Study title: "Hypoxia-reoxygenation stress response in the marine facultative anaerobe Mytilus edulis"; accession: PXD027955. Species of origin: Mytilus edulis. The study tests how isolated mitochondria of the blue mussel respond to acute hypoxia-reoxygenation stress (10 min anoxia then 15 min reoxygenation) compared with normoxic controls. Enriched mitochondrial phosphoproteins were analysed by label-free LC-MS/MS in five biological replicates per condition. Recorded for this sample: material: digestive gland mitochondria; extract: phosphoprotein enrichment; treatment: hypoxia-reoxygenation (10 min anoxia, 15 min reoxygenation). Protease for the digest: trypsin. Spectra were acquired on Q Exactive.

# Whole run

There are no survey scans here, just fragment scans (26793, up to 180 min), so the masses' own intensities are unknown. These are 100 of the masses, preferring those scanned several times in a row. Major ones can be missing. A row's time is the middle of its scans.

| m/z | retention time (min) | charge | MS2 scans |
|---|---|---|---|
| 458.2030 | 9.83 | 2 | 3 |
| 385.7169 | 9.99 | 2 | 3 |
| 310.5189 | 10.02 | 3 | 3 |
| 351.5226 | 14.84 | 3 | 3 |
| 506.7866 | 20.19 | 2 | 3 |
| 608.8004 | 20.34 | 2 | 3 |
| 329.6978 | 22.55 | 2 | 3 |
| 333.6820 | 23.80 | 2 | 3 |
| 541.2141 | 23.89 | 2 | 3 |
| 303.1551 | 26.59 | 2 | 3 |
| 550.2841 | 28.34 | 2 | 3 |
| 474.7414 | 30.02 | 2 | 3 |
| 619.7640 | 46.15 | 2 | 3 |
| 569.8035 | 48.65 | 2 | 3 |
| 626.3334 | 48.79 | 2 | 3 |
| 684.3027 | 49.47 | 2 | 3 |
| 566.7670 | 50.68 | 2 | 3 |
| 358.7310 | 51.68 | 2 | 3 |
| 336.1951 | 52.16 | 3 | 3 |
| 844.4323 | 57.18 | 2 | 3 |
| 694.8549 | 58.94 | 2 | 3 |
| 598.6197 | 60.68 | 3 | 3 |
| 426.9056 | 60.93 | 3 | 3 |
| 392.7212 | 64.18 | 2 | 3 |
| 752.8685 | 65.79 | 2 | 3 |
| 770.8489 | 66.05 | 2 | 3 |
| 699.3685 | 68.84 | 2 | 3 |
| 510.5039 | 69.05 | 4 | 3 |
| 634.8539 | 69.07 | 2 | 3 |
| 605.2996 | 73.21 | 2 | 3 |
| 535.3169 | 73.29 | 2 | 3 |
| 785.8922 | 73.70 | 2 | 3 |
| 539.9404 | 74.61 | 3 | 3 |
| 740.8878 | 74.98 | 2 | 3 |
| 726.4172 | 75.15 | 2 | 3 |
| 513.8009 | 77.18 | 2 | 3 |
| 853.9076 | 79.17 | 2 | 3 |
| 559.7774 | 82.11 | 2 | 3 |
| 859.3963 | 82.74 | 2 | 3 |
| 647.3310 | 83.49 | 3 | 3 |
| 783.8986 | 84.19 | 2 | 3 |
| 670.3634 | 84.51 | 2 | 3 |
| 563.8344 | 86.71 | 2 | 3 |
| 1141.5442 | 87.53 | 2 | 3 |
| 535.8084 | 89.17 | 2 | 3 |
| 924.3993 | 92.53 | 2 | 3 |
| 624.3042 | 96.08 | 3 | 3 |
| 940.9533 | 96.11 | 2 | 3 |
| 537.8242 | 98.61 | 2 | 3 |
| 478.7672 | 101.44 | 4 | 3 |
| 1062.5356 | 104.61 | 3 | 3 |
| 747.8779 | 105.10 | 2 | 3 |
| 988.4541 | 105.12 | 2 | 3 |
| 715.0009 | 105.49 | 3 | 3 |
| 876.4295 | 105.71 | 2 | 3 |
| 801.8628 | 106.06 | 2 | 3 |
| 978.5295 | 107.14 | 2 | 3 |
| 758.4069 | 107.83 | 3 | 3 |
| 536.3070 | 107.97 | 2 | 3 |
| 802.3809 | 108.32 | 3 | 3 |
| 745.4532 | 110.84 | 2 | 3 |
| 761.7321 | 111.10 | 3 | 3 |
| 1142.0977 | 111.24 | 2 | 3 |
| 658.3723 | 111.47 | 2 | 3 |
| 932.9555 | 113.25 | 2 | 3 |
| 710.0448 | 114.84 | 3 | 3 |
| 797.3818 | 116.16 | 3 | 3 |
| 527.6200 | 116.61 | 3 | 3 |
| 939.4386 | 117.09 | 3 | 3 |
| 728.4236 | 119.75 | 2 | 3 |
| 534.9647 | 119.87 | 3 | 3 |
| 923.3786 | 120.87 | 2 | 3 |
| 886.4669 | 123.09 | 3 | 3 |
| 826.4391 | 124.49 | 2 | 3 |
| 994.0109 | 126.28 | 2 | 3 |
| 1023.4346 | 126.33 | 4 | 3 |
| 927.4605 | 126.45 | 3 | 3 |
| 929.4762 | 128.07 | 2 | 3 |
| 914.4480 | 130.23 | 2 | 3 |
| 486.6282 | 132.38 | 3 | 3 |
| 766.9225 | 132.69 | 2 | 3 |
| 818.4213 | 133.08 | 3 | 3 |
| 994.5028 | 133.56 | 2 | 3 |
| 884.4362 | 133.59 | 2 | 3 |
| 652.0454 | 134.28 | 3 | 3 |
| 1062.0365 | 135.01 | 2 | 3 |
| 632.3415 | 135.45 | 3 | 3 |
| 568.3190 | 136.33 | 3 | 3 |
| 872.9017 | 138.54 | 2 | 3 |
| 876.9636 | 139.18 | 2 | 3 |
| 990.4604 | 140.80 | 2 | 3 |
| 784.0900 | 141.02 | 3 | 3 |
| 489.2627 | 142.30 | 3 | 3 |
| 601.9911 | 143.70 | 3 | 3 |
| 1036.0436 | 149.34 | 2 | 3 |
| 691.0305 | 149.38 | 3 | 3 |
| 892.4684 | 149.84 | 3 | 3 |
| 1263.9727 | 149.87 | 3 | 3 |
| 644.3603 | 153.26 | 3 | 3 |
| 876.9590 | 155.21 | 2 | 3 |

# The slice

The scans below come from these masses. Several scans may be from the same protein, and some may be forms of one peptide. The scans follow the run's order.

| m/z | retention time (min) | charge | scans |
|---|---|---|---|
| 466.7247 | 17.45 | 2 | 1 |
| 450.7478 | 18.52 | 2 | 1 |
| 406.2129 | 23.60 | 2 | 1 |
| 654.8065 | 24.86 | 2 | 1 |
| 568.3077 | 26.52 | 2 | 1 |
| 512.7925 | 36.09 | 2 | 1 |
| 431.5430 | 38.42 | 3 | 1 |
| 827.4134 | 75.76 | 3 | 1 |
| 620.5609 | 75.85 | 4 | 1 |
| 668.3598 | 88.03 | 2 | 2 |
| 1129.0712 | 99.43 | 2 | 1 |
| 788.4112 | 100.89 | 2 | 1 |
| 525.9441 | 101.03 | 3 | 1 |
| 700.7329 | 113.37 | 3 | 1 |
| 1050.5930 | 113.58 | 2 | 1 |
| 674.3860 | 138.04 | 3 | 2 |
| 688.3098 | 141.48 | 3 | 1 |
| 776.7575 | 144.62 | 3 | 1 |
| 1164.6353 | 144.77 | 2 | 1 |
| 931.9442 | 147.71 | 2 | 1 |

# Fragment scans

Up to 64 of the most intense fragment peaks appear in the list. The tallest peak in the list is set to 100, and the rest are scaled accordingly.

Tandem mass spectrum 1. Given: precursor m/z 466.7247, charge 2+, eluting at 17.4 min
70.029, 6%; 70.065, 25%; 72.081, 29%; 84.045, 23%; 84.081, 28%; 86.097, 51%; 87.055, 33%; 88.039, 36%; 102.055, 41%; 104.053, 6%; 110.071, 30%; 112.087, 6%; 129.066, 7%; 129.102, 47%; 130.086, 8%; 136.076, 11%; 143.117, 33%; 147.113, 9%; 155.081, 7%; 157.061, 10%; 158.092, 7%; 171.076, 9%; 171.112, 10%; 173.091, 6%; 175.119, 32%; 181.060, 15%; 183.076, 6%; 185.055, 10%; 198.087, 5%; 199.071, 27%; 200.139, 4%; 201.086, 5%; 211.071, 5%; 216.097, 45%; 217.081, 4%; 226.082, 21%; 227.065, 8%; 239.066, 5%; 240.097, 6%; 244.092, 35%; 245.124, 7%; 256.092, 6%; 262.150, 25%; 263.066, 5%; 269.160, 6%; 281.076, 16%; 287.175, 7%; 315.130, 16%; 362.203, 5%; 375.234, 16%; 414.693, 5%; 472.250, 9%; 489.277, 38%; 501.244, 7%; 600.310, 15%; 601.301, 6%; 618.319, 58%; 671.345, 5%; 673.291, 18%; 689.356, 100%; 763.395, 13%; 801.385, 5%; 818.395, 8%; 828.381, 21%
Peak labels: y1 175.119, y2 262.150, y3 375.234, y4 489.277, y5 618.319, y6 689.356, y7 818.395, b2 244.092, b3 315.130, y1-NH3 158.092, y2-NH3 245.124, y4-NH3 472.250, y5-H2O 600.310, y6-H2O 671.345, b2-H2O 226.082, b2-NH3 227.065, a1 87.055, a2 216.097, internal EA-CO 173.091, internal EA-H2O 183.076, internal EA 201.086, E-H2O immonium 84.045, L/I immonium 86.097, E immonium 102.055, R-NH3 immonium 112.087
ID: NEAENISR (prob. 0.99)
Source protein: Alpha-1,4 glucan phosphorylase (MEDL_3812, A0A8S3PZL0)

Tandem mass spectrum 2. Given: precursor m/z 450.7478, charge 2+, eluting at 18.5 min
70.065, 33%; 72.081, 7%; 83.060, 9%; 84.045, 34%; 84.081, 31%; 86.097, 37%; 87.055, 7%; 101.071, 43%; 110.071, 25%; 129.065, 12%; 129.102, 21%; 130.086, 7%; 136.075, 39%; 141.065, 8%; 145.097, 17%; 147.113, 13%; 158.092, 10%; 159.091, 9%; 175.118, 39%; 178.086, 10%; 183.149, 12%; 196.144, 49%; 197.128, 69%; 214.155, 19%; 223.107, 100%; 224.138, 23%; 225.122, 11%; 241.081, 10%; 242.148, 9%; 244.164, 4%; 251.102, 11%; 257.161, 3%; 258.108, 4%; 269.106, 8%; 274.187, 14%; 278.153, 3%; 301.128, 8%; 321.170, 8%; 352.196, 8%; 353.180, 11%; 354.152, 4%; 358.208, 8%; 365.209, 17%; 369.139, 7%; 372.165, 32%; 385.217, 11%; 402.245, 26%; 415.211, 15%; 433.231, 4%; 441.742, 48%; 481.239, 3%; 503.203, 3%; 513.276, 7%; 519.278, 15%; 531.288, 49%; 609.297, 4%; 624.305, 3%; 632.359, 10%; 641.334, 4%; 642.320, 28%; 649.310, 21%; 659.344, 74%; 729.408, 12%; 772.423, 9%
Peak labels: y1 175.118, y2 274.187, y3 402.245, y4 531.288, y5 659.344, y6 772.423, b2 242.148, y1-NH3 158.092, y2-NH3 257.161, y3-NH3 385.217, y4-H2O 513.276, y5-H2O 641.334, y5-NH3 642.320, y5-H2O++ 321.170, b2-H2O 224.138, b2-NH3 225.122, b3-H2O 352.196, b3-NH3 353.180, b4-H2O 481.239, b5-H2O 609.297, a1 101.071, a2 214.155, parent-H2O++ 441.742, internal QE 258.108, V immonium 72.081, E-H2O immonium 84.045, L/I immonium 86.097
ID: QLQEQVR (prob. 0.99)
Source protein: Transcription factor BTF3 (MEDL_8644, A0A8S3Q9C1)

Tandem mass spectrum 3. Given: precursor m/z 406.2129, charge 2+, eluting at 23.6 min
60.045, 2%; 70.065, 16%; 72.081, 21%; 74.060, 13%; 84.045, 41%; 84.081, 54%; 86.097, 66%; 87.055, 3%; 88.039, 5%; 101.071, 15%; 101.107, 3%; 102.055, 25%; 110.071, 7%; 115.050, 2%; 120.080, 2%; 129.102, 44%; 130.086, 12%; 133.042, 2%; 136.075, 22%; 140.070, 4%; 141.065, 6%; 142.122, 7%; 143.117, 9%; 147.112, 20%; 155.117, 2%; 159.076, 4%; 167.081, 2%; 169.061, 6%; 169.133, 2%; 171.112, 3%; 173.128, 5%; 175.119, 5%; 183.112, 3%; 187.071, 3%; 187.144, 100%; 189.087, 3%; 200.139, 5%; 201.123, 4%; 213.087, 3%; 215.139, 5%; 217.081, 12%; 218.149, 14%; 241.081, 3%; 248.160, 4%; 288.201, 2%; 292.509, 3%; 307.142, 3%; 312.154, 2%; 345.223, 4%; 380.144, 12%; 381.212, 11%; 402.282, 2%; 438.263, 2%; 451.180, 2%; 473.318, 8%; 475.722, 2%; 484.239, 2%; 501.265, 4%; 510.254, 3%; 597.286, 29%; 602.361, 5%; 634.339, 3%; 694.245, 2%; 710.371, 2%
Peak labels: y1 147.112, y2 218.149, y3 381.212, y4 510.254, y5 597.286, y6 710.371, b2 215.139, y1-H2O 129.102, y1-NH3 130.086, y2-H2O 200.139, y2-NH3 201.123, a1 74.060, a2 187.144, internal SE-CO 189.087, internal SE 217.081, internal SEY 380.144, internal SEYA 451.180, S immonium 60.045, E-H2O immonium 84.045, K-NH3 immonium 84.081, L/I immonium 86.097, K immonium 101.107, E immonium 102.055, Y immonium 136.075
ID: TISEYAK (prob. 0.99)
Source protein: Alpha-1,4 glucan phosphorylase (MEDL_3812, A0A8S3PZL0)

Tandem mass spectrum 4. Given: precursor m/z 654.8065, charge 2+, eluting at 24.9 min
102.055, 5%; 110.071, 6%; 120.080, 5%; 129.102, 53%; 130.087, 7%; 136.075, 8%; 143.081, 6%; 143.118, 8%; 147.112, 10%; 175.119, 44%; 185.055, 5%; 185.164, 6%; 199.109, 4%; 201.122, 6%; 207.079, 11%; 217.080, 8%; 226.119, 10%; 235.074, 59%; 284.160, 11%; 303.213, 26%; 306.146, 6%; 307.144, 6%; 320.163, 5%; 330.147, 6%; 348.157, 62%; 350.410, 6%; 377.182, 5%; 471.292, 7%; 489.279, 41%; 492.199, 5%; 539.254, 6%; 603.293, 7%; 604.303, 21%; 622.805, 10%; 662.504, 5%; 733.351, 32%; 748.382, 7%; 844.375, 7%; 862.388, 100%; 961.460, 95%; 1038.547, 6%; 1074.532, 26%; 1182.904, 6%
Peak labels: y1 175.119, y2 303.213, y4 489.279, y5 604.303, y6 733.351, y7 862.388, y8 961.460, y9 1074.532, b2 235.074, b3 348.157, y7-H2O 844.375, b3-CH4SO 284.160, b3-H2O 330.147, a2 207.079, a3 320.163, parent-CH4SO++ 622.805, internal SL 201.122, E immonium 102.055
ID: M(ox)SLVEEDGEKR (prob. 0.99)
Source protein: Alpha-1,4 glucan phosphorylase (MEDL_3812, A0A8S3PZL0)

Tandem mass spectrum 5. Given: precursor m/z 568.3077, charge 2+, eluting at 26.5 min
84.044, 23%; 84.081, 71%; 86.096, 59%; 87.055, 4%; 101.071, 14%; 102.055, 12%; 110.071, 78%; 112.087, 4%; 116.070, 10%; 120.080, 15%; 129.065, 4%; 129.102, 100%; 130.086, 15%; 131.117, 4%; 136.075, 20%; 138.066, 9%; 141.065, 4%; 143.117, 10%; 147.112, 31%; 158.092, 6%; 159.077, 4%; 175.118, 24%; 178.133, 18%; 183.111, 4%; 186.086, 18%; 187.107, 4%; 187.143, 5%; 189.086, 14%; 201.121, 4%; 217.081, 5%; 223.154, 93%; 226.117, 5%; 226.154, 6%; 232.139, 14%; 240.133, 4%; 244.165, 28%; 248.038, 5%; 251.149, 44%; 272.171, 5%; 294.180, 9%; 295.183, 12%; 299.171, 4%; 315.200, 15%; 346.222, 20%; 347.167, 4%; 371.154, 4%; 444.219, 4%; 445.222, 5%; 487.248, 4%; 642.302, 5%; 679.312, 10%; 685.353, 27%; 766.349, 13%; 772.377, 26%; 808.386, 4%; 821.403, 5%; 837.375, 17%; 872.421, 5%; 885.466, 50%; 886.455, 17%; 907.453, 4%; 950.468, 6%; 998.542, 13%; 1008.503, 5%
Peak labels: y1 147.112, y2 244.165, y3 315.200, y5 487.248, y7 685.353, y8 772.377, y9 885.466, y10 998.542, b2 251.149, b8 821.403, y1-H2O 129.102, y1-NH3 130.086, y2-H2O 226.154, b3-H2O 346.222, a2 223.154, internal TG-H2O 141.065, internal TG 159.077, internal IS-H2O 183.111, internal IS 201.121, internal PTGD 371.154, K-NH3 immonium 84.081, L/I immonium 86.096, H immonium 110.071
ID: HIISPTGDAPK (prob. 0.99)
Source protein: Palmitoyltransferase (MEDL_44754, A0A8S3TQF3)

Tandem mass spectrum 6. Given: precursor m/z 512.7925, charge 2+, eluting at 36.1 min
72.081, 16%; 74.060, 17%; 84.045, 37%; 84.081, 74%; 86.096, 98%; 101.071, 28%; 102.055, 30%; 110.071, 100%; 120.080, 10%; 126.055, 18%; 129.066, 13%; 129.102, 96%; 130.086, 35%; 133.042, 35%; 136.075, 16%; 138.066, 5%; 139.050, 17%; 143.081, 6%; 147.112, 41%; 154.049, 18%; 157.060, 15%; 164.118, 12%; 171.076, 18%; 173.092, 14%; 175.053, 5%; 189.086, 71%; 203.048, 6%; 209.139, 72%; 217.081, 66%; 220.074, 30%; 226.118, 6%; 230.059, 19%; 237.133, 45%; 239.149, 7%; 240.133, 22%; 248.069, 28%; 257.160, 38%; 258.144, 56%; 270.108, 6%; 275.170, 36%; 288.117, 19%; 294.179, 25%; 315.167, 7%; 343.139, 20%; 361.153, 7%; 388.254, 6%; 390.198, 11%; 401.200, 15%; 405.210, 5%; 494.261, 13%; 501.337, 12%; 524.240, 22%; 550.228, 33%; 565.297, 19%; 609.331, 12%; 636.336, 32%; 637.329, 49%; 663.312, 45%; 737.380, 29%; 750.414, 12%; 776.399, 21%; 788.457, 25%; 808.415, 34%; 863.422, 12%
Peak labels: y1 147.112, y2 275.170, y3 388.254, y4 501.337, b2 237.133, b5 524.240, b6 637.329, b7 750.414, y1-H2O 129.102, y1-NH3 130.086, y2-H2O 257.160, y2-NH3 258.144, a2 209.139, a6 609.331, internal ATDL 401.200, V immonium 72.081, T immonium 74.060, Q-NH3 immonium 84.045, K-NH3 immonium 84.081, L/I immonium 86.096, Q immonium 101.071, H immonium 110.071
ID: HVATDLIQK (prob. 0.99)
Source protein: Uncharacterized protein (MEDL_40995, A0A8S3T8K3)
Apparently also in the isolation window: SEATAAAEFK/2 at m/z 512.75, with b2 217.081, b3 288.117, y2 294.179, y4 494.261, y5 565.297, y6 636.336, y7 737.380, y8 808.415

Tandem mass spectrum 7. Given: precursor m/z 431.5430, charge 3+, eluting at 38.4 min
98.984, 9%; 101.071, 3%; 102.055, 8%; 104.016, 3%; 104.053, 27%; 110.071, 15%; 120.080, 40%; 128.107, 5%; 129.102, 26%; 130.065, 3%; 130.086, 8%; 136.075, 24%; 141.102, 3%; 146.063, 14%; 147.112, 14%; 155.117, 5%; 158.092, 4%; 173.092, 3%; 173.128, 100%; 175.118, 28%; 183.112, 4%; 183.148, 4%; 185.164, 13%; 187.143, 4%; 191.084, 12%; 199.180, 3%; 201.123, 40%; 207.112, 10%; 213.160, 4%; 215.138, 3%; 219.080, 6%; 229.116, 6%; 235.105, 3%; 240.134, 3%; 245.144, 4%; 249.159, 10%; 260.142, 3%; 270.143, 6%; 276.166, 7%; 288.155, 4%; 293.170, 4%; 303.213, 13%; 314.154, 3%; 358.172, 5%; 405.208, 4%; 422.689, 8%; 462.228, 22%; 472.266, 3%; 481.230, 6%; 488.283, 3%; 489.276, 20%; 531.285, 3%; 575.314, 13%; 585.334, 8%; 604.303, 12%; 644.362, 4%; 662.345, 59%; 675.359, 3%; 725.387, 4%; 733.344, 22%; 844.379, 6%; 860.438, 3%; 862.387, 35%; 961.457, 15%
Compared with scan 4, this peptide measures about 15.99 Da lighter. The peaks in common include scan 4's y1, y2, y4, y5, y6, y7 and y8. Shifted by that mass: scan 4's b2 to 219.080.
Peak labels: y1 175.118, y2 303.213, y4 489.276, y4++ 245.144, y5 604.303, y6 733.344, y7 862.387, y8 961.457, y8++ 481.230, b2 219.080, y1-NH3 158.092, y6-H2O++ 358.172, y7-H2O 844.379, y7-H2O++ 422.689, b3-H2O 314.154, a2 191.084, E immonium 102.055, M immonium 104.053
ID: MSLVEEDGEKR (prob. 0.99)
Source protein: Alpha-1,4 glucan phosphorylase (MEDL_3812, A0A8S3PZL0)

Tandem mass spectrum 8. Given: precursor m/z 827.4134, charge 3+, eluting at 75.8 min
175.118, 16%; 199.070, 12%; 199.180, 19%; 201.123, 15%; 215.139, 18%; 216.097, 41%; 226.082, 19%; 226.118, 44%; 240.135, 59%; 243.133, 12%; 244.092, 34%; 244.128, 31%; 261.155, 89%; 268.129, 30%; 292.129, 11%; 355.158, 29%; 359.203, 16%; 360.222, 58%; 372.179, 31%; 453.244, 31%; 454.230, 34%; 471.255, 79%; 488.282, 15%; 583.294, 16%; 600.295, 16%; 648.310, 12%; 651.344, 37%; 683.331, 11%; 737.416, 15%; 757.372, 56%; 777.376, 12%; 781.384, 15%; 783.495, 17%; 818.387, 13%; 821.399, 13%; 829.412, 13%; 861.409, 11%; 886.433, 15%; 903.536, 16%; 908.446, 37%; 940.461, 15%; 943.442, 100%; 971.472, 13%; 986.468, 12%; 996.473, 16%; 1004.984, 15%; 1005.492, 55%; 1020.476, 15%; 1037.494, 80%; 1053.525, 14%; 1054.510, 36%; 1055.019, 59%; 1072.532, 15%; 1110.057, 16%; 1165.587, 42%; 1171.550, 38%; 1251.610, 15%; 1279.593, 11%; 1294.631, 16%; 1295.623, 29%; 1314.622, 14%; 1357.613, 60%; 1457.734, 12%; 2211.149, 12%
Peak labels: y2 261.155, y3 360.222, y4 488.282, y5 651.344, y7 908.446, y8 1037.494, y9 1165.587, y9++ 583.294, y10 1294.631, y15++ 940.461, y16++ 1004.984, y17++ 1054.510, b2 244.092, b4 471.255, b5 600.295, b8 971.472, b9 1072.532, b11 1314.622, b16++ 996.473, b18++ 1110.057, y2-NH3 244.128, y8-NH3 1020.476, b2-H2O 226.082, b3-NH3 355.158, b4-H2O 453.244, b4-NH3 454.230, b13-H2O++ 777.376, a2 216.097, parent-NH3+++ 821.399, internal TL 215.139, internal EL 243.133, internal YQ 292.129, y16++ isotope 1005.492, y17++ isotope 1055.019, y10 isotope 1295.623
ID: NEKVELEETLEKEQEYQVNK as its M+1 isotope (prob. 0.99)
Source protein: CCDC6 (MEDL_52665, A0A8S3UD39)

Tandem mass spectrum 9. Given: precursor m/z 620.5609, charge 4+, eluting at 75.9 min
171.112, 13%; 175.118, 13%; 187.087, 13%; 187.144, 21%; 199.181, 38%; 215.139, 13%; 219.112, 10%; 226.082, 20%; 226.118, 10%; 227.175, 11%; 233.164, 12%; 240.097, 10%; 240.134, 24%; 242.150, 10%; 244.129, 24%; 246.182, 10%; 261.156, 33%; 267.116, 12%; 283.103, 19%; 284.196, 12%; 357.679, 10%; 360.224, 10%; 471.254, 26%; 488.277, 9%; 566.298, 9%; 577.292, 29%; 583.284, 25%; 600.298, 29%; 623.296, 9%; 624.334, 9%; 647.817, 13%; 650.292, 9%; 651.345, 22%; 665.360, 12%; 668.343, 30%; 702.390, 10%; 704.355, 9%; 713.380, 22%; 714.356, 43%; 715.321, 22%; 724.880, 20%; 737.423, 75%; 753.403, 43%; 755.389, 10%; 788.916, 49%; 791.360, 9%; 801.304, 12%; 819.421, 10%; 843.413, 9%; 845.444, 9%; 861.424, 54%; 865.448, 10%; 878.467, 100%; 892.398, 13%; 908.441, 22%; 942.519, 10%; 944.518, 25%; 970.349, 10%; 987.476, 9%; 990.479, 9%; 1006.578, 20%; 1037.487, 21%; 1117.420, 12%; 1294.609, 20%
Peak labels: y2 261.156, y3 360.224, y4 488.277, y5 651.345, y7 908.441, y8 1037.487, y10 1294.609, y10++ 647.817, y11++ 704.355, b4 471.254, b5 600.298, b6 713.380, y2-NH3 244.129, b2-H2O 226.082, b16-H2O++ 987.476
ID: NEKVELEETLEKEQEYQVNK (prob. 0.99)
Source protein: CCDC6 (MEDL_52665, A0A8S3UD39)

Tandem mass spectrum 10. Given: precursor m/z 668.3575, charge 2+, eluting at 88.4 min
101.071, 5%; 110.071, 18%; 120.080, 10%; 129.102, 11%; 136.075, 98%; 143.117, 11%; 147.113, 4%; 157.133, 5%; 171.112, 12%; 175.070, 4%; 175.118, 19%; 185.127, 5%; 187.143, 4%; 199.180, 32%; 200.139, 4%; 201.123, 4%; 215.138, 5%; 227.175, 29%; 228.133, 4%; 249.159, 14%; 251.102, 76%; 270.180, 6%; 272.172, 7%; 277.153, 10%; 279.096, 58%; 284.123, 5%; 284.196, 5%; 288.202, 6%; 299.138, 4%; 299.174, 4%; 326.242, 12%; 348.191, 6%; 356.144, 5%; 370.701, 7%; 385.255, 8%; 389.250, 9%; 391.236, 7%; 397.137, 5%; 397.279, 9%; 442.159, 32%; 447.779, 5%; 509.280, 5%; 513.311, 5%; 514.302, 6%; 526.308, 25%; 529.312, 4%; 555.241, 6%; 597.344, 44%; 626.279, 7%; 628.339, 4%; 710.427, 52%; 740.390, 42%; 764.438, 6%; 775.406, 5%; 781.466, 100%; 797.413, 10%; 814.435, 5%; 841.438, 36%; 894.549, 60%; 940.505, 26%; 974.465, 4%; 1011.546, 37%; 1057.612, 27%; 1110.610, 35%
Peak labels: y1 175.118, y2 288.202, y3 389.250, y4 526.308, y5 597.344, y5++ 299.174, y6 710.427, y7 781.466, y7++ 391.236, y8 894.549, y8++ 447.779, y9 1057.612, y9++ 529.312, b2 279.096, b3 442.159, b4 555.241, b5 626.279, y4-NH3 509.280, y7-NH3 764.438, a2 251.102, internal LA-CO 157.133, internal LA 185.127, internal TI-CO 187.143, internal TI 215.138, internal YL-CO 249.159, internal YL 277.153, internal YLA 348.191, H immonium 110.071, Y immonium 136.075
ID: DYYLALAHTIR (prob. 0.99)
Source protein: Alpha-1,4 glucan phosphorylase (MEDL_3812, A0A8S3PZL0)
Apparently also in the isolation window: LIVAVTPEEIPR/2 at m/z 668.90, with b2 227.175, y2 272.172, b3 326.242, y3 385.255, b4 397.279, y6 740.390, y7 841.438, y8 940.505, y9 1011.546, y10 1110.610

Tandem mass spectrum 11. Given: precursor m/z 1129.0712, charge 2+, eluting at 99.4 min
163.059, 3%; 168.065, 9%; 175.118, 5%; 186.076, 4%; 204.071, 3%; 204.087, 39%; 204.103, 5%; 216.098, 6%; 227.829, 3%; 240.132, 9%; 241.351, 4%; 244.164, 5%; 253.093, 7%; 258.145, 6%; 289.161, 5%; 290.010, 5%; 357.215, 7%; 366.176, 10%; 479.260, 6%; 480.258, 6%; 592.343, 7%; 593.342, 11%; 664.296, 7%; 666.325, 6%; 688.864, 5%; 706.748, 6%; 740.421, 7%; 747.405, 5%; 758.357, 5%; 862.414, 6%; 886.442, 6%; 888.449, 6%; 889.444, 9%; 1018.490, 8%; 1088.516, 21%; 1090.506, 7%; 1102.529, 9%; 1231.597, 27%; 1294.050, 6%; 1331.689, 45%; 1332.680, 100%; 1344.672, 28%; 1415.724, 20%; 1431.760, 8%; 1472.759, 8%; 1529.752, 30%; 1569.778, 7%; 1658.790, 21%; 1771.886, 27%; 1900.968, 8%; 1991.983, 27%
Peak labels: y1 175.118, y2 289.161, y10 1231.597, y11 1344.672, y12 1415.724, y13 1529.752, y14 1658.790, y15 1771.886, y15++ 886.442, b2 258.145, b3 357.215, b2-H2O 240.132
ID: EKVELENALEQEQESLVNR (prob. 0.99)
Source protein: CCDC6 (MEDL_52665, A0A8S3UD39)

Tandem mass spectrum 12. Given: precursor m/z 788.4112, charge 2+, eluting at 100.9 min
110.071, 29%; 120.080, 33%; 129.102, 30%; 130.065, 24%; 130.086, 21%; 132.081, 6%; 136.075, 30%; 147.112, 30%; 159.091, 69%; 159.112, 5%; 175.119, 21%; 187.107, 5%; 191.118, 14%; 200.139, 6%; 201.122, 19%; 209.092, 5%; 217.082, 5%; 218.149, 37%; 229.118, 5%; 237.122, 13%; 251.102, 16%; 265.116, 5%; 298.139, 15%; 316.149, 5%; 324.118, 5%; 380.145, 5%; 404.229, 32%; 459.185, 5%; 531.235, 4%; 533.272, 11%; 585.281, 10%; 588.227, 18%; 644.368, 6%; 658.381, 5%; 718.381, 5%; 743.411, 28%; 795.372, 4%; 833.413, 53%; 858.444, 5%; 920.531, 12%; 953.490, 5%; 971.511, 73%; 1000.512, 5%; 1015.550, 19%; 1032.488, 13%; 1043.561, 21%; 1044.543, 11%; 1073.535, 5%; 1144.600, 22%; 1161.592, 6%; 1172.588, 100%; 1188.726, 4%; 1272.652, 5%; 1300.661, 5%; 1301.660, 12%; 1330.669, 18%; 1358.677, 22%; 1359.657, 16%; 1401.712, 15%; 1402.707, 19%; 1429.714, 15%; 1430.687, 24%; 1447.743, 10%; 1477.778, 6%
Peak labels: y1 147.112, y2 218.149, y3 404.229, y4 533.272, y6 743.411, y7 858.444, y9 1161.592, b2 187.107, b3 316.149, b6 718.381, b7 833.413, b9 1043.561, b10 1172.588, b11 1358.677, b12 1429.714, y1-H2O 129.102, y1-NH3 130.086, y2-H2O 200.139, y2-NH3 201.122, b3-H2O 298.139, a2 159.112, a9 1015.550, a10 1144.600, a11 1330.669, a12 1401.712, internal SE 217.082, internal EV 229.118, F immonium 120.080, W immonium 159.091, a12 isotope 1402.707
ID: VSEVFRDPLEWAK (prob. 0.99)
Source protein: Alpha-1,4 glucan phosphorylase (MEDL_3812, A0A8S3PZL0)

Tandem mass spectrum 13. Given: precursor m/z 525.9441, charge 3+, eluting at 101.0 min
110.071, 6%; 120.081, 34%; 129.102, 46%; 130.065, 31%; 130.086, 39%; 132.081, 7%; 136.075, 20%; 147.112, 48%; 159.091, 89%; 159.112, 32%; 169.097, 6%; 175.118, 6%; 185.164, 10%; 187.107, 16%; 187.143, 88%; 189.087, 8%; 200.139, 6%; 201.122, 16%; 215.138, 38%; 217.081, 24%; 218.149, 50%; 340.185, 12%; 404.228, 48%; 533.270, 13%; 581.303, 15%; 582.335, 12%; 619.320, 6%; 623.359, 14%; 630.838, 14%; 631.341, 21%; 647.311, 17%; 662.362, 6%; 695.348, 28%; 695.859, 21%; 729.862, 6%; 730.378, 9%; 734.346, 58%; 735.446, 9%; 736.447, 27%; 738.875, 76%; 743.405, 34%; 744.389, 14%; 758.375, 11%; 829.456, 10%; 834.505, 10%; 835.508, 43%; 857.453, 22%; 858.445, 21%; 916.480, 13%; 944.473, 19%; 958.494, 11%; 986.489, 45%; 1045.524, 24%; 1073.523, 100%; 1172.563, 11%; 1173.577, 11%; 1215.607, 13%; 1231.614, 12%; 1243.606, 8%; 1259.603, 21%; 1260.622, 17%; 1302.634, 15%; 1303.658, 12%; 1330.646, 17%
The same neutral mass as scan 12, at another charge and at about the same time. Recurring here: that scan's b2, y1, y2, y3, y4 and y6.
Peak labels: y1 147.112, y2 218.149, y3 404.228, y4 533.270, y6 743.405, y9++ 581.303, y10++ 630.838, y12++ 738.875, b2 187.107, y1-H2O 129.102, y1-NH3 130.086, y2-H2O 200.139, y2-NH3 201.122, b2-H2O 169.097, a2 159.112, internal PLE 340.185, F immonium 120.081, W immonium 159.091, y10++ isotope 631.341
ID: VSEVFRDPLEWAK (prob. 0.99)
Source protein: Alpha-1,4 glucan phosphorylase (MEDL_3812, A0A8S3PZL0)

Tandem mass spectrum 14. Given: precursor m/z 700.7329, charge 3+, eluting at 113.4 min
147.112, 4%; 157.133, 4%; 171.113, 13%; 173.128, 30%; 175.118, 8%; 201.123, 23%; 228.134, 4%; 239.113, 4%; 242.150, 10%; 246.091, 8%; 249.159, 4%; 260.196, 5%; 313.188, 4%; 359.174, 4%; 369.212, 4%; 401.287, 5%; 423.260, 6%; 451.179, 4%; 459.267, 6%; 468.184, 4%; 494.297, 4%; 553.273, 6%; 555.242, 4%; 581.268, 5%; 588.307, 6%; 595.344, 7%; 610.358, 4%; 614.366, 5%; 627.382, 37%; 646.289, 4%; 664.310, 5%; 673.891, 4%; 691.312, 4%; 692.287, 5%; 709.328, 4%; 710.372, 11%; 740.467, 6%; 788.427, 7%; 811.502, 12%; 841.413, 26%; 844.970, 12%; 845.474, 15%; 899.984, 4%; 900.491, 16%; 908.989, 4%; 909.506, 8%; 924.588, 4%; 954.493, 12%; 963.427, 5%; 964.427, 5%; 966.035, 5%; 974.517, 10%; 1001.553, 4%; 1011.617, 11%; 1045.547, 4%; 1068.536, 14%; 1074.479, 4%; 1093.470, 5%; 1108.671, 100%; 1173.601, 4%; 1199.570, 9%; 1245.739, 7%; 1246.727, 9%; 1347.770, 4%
Peak labels: y1 175.118, y3 401.287, y5 627.382, y6 740.467, y7 811.502, y8 924.588, y9 1011.617, y10 1108.671, y11 1245.739, y12++ 673.891, y14++ 788.427, y15++ 844.970, b2 171.113, y5-NH3 610.358, y11-H2O++ 614.366, y16-NH3++ 900.491, internal SL-CO 173.128, internal SL 201.123, internal LN 228.134, internal TH 239.113, internal IQ 242.150, internal AIQ 313.188, internal PSLA 369.212, internal NDTH 468.184, y15++ isotope 845.474
ID: VAIQLNDTHPSLAIPELLR (prob. 0.99)
Source protein: Alpha-1,4 glucan phosphorylase (MEDL_3812, A0A8S3PZL0)

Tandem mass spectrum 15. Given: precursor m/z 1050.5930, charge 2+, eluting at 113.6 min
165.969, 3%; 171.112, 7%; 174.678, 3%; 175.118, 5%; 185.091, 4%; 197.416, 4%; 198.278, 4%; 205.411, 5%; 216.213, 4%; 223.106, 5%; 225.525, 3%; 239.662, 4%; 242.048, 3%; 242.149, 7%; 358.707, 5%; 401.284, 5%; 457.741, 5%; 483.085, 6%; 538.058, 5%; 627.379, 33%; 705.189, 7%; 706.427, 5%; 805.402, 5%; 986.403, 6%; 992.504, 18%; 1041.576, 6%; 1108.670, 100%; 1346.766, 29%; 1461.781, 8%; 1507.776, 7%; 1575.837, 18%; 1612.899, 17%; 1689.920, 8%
Same neutral mass as scan 14, in a different charge state and at about the same time. Shared peaks include scan 14's b2, y1, y3, y5 and y10.
Peak labels: y1 175.118, y3 401.284, y5 627.379, y10 1108.670, y12 1346.766, y13 1461.781, y14 1575.837, b2 171.112, b9 992.504, parent-H2O++ 1041.576, internal PS 185.091, internal IQ 242.149
ID: VAIQLNDTHPSLAIPELLR (prob. 0.90)
Source protein: Alpha-1,4 glucan phosphorylase (MEDL_3812, A0A8S3PZL0)

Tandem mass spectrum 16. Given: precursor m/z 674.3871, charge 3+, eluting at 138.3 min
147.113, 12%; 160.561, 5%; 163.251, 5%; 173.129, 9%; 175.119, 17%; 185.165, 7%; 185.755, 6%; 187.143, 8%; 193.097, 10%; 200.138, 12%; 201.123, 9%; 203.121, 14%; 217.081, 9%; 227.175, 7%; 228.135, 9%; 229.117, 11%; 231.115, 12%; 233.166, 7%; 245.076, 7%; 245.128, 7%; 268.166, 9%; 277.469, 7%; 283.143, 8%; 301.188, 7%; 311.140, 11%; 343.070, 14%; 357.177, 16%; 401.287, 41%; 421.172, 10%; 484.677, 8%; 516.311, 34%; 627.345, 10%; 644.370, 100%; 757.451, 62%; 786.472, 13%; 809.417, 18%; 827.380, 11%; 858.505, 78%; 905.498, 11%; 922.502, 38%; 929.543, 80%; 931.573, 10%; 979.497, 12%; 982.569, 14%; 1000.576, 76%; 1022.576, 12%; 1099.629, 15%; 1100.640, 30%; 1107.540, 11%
Peak labels: y1 175.119, y3 401.287, y4 516.311, y5 644.370, y6 757.451, y7 858.505, y8 929.543, y9 1000.576, y10 1099.629, b6 809.417, b7 922.502, y5-NH3 627.345, y9-H2O 982.569, internal DI-CO 201.123, internal II 227.175, internal DI 229.117, internal YF-CO 283.143, internal YF 311.140, internal LQD 357.177, internal QEY 421.172
ID: LKQEYFLVAATLQDIIR (prob. 0.99)
Source protein: Alpha-1,4 glucan phosphorylase (MEDL_3812, A0A8S3PZL0)

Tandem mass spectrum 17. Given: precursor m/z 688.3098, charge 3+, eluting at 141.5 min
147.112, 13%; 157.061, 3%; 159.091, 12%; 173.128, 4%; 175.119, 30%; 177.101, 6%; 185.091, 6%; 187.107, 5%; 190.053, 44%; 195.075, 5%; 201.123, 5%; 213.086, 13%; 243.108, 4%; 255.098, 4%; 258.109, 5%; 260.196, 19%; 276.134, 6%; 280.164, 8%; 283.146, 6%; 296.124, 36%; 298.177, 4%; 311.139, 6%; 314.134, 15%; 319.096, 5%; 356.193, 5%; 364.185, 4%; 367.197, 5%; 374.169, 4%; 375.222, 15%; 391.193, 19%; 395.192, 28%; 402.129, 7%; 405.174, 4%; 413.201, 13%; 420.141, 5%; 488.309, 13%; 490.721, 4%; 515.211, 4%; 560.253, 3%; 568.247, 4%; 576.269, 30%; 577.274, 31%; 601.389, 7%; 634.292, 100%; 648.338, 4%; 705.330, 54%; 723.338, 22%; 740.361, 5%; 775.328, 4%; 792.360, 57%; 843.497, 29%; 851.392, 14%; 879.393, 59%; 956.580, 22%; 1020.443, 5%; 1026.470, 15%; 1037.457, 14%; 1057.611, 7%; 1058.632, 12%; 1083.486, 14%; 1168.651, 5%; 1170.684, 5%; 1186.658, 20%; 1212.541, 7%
Peak labels: nothing assigned
ID: unidentified

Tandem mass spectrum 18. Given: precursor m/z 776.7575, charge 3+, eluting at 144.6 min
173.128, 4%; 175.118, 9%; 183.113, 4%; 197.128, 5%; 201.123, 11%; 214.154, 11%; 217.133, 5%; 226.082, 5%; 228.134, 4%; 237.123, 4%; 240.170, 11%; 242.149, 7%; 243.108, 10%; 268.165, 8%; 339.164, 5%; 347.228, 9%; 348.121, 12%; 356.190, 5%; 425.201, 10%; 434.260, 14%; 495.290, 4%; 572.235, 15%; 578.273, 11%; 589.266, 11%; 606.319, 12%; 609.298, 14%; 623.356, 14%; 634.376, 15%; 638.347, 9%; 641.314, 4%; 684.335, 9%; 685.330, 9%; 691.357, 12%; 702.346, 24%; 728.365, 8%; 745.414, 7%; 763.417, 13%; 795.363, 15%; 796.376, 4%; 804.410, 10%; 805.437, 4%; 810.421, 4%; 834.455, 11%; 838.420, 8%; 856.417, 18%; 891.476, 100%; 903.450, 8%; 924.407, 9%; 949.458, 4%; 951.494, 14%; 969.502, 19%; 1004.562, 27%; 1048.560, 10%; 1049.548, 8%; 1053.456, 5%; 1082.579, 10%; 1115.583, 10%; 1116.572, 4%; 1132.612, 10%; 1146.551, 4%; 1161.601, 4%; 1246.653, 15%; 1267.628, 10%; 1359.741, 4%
Peak labels: y3 347.228, y4 434.260, y6 634.376, y7 763.417, y8 834.455, y9 891.476, y10 1004.562, y11 1132.612, y12 1246.653, y13 1359.741, b2 242.149, b5 589.266, b6 702.346, b8 856.417, b9 969.502, b10 1082.579, y7-H2O 745.414, y11-NH3 1115.583, y16-NH3++ 805.437, b4-NH3 425.201, b5-NH3 572.235, b6-CH4SO 638.347, b6-H2O 684.335, b6-NH3 685.330, b8-H2O 838.420, b9-H2O 951.494, a2 214.154, internal SL-CO 173.128, internal SL-H2O 183.113, internal SL 201.123, internal LN 228.134, internal NQ 243.108, internal LPG 268.165, internal AEM(ox) 348.121, internal LNQ 356.190, internal PGILN 495.290
ID: QIAEM(ox)LPGILNQLGAESLSSLK (prob. 0.99)
Source protein: Transcription factor BTF3 (MEDL_8644, A0A8S3Q9C1)

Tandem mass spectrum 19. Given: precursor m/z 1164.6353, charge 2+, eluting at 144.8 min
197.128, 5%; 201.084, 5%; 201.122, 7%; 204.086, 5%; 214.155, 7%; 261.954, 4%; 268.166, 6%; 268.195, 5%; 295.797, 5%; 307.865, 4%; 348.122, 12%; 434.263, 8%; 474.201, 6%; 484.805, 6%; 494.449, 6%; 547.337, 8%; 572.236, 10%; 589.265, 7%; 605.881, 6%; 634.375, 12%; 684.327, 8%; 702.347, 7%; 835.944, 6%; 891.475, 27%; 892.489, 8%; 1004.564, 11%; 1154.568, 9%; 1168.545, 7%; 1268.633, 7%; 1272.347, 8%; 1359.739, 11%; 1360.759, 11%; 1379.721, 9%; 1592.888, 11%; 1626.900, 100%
The same neutral mass as scan 18, in a different charge state and at about the same time. The peaks in common include scan 18's b5, b6, y4, y6, y9, y10 and y13.
Peak labels: y4 434.263, y5 547.337, y6 634.375, y9 891.475, y10 1004.564, y13 1359.739, y16 1626.900, b5 589.265, b6 702.347, b5-NH3 572.236, b6-H2O 684.327, a2 214.155, internal SL 201.122, internal LPG 268.166, internal AEM(ox) 348.122
ID: QIAEM(ox)LPGILNQLGAESLSSLK (prob. 0.90)
Source protein: Transcription factor BTF3 (MEDL_8644, A0A8S3Q9C1)

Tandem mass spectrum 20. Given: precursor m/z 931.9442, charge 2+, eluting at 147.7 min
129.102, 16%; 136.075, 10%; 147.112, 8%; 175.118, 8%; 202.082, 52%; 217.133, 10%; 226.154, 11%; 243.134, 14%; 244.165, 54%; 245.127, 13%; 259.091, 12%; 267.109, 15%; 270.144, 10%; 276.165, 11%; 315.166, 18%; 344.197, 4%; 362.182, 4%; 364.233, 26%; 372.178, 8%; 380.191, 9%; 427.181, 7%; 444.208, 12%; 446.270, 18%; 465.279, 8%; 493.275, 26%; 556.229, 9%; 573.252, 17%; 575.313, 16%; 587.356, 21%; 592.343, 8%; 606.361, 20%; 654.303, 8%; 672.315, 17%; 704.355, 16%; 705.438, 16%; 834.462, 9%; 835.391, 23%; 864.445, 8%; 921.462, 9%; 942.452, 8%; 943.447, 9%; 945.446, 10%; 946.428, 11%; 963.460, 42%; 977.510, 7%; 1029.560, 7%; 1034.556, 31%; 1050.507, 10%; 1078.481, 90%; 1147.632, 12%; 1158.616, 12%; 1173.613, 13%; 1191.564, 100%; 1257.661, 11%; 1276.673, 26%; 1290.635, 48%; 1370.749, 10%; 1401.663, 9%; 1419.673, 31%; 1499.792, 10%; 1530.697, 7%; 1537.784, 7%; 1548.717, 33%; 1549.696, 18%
Peak labels: y1 175.118, y2 276.165, y4 446.270, y5 575.313, y6 704.355, y7 835.391, y8 963.460, y9 1078.481, y10 1191.564, y11 1290.635, y12 1419.673, y13 1548.717, b2 202.082, b3 315.166, b4 444.208, b5 573.252, b6 672.315, y8-H2O 945.446, y8-NH3 946.428, y12-H2O 1401.663, y13-H2O 1530.697, b4-NH3 427.181, b5-NH3 556.229, b6-H2O 654.303, internal IE 243.134, internal EE 259.091, internal IEE 372.178
ID: SNIEEVIDQMEEAVTR (prob. 0.99)
Source protein: E1.1.1.30 (MEDL_26568, A0A8S3RSU7)

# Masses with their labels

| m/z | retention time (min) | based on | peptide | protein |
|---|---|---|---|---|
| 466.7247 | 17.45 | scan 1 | NEAENISR | Alpha-1,4 glucan phosphorylase (A0A8S3PZL0) |
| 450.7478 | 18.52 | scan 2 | QLQEQVR | Transcription factor BTF3 (A0A8S3Q9C1) |
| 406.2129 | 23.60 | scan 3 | TISEYAK | Alpha-1,4 glucan phosphorylase (A0A8S3PZL0) |
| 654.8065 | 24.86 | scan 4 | M(ox)SLVEEDGEKR | Alpha-1,4 glucan phosphorylase (A0A8S3PZL0) |
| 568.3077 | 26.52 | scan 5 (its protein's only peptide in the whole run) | HIISPTGDAPK | Palmitoyltransferase (A0A8S3TQF3) (rests on one peptide) |
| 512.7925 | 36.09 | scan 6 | HVATDLIQK | Uncharacterized protein (A0A8S3T8K3) |
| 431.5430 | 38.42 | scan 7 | MSLVEEDGEKR | Alpha-1,4 glucan phosphorylase (A0A8S3PZL0) |
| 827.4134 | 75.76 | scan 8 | NEKVELEETLEKEQEYQVNK as its M+1 isotope | CCDC6 (A0A8S3UD39) |
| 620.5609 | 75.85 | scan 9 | NEKVELEETLEKEQEYQVNK | CCDC6 (A0A8S3UD39) |
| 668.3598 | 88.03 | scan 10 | DYYLALAHTIR | Alpha-1,4 glucan phosphorylase (A0A8S3PZL0) |
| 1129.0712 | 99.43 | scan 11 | EKVELENALEQEQESLVNR | CCDC6 (A0A8S3UD39) |
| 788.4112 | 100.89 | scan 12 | VSEVFRDPLEWAK | Alpha-1,4 glucan phosphorylase (A0A8S3PZL0) |
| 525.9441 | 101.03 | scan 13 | VSEVFRDPLEWAK | Alpha-1,4 glucan phosphorylase (A0A8S3PZL0) |
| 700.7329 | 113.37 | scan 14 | VAIQLNDTHPSLAIPELLR | Alpha-1,4 glucan phosphorylase (A0A8S3PZL0) |
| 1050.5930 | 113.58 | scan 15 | VAIQLNDTHPSLAIPELLR | Alpha-1,4 glucan phosphorylase (A0A8S3PZL0) |
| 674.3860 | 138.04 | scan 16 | LKQEYFLVAATLQDIIR | Alpha-1,4 glucan phosphorylase (A0A8S3PZL0) |
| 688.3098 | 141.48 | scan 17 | unknown | - |
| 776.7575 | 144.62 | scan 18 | QIAEM(ox)LPGILNQLGAESLSSLK | Transcription factor BTF3 (A0A8S3Q9C1) |
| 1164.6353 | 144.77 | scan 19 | QIAEM(ox)LPGILNQLGAESLSSLK | Transcription factor BTF3 (A0A8S3Q9C1) |
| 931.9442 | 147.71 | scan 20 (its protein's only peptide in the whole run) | SNIEEVIDQMEEAVTR | E1.1.1.30 (A0A8S3RSU7) (rests on one peptide) |

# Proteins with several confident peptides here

- Scans 1, 3, 4, 7, 10, 12, 13, 14, 15 and 16: 7 peptides of Alpha-1,4 glucan phosphorylase (MEDL_3812, A0A8S3PZL0). These scans cover residues 52-62, 251-258, 274-290, 324-342, 419-429, 778-790 and 807-813 of its 844 residues.
- Scans 2, 18 and 19: 2 peptides of Transcription factor BTF3 (MEDL_8644, A0A8S3Q9C1). These scans cover residues 32-38 and 117-138 of its 179 residues.
- Scans 8, 9 and 11: 2 peptides of CCDC6 (MEDL_52665, A0A8S3UD39). These scans cover residues 127-146 and 171-189 of its 412 residues.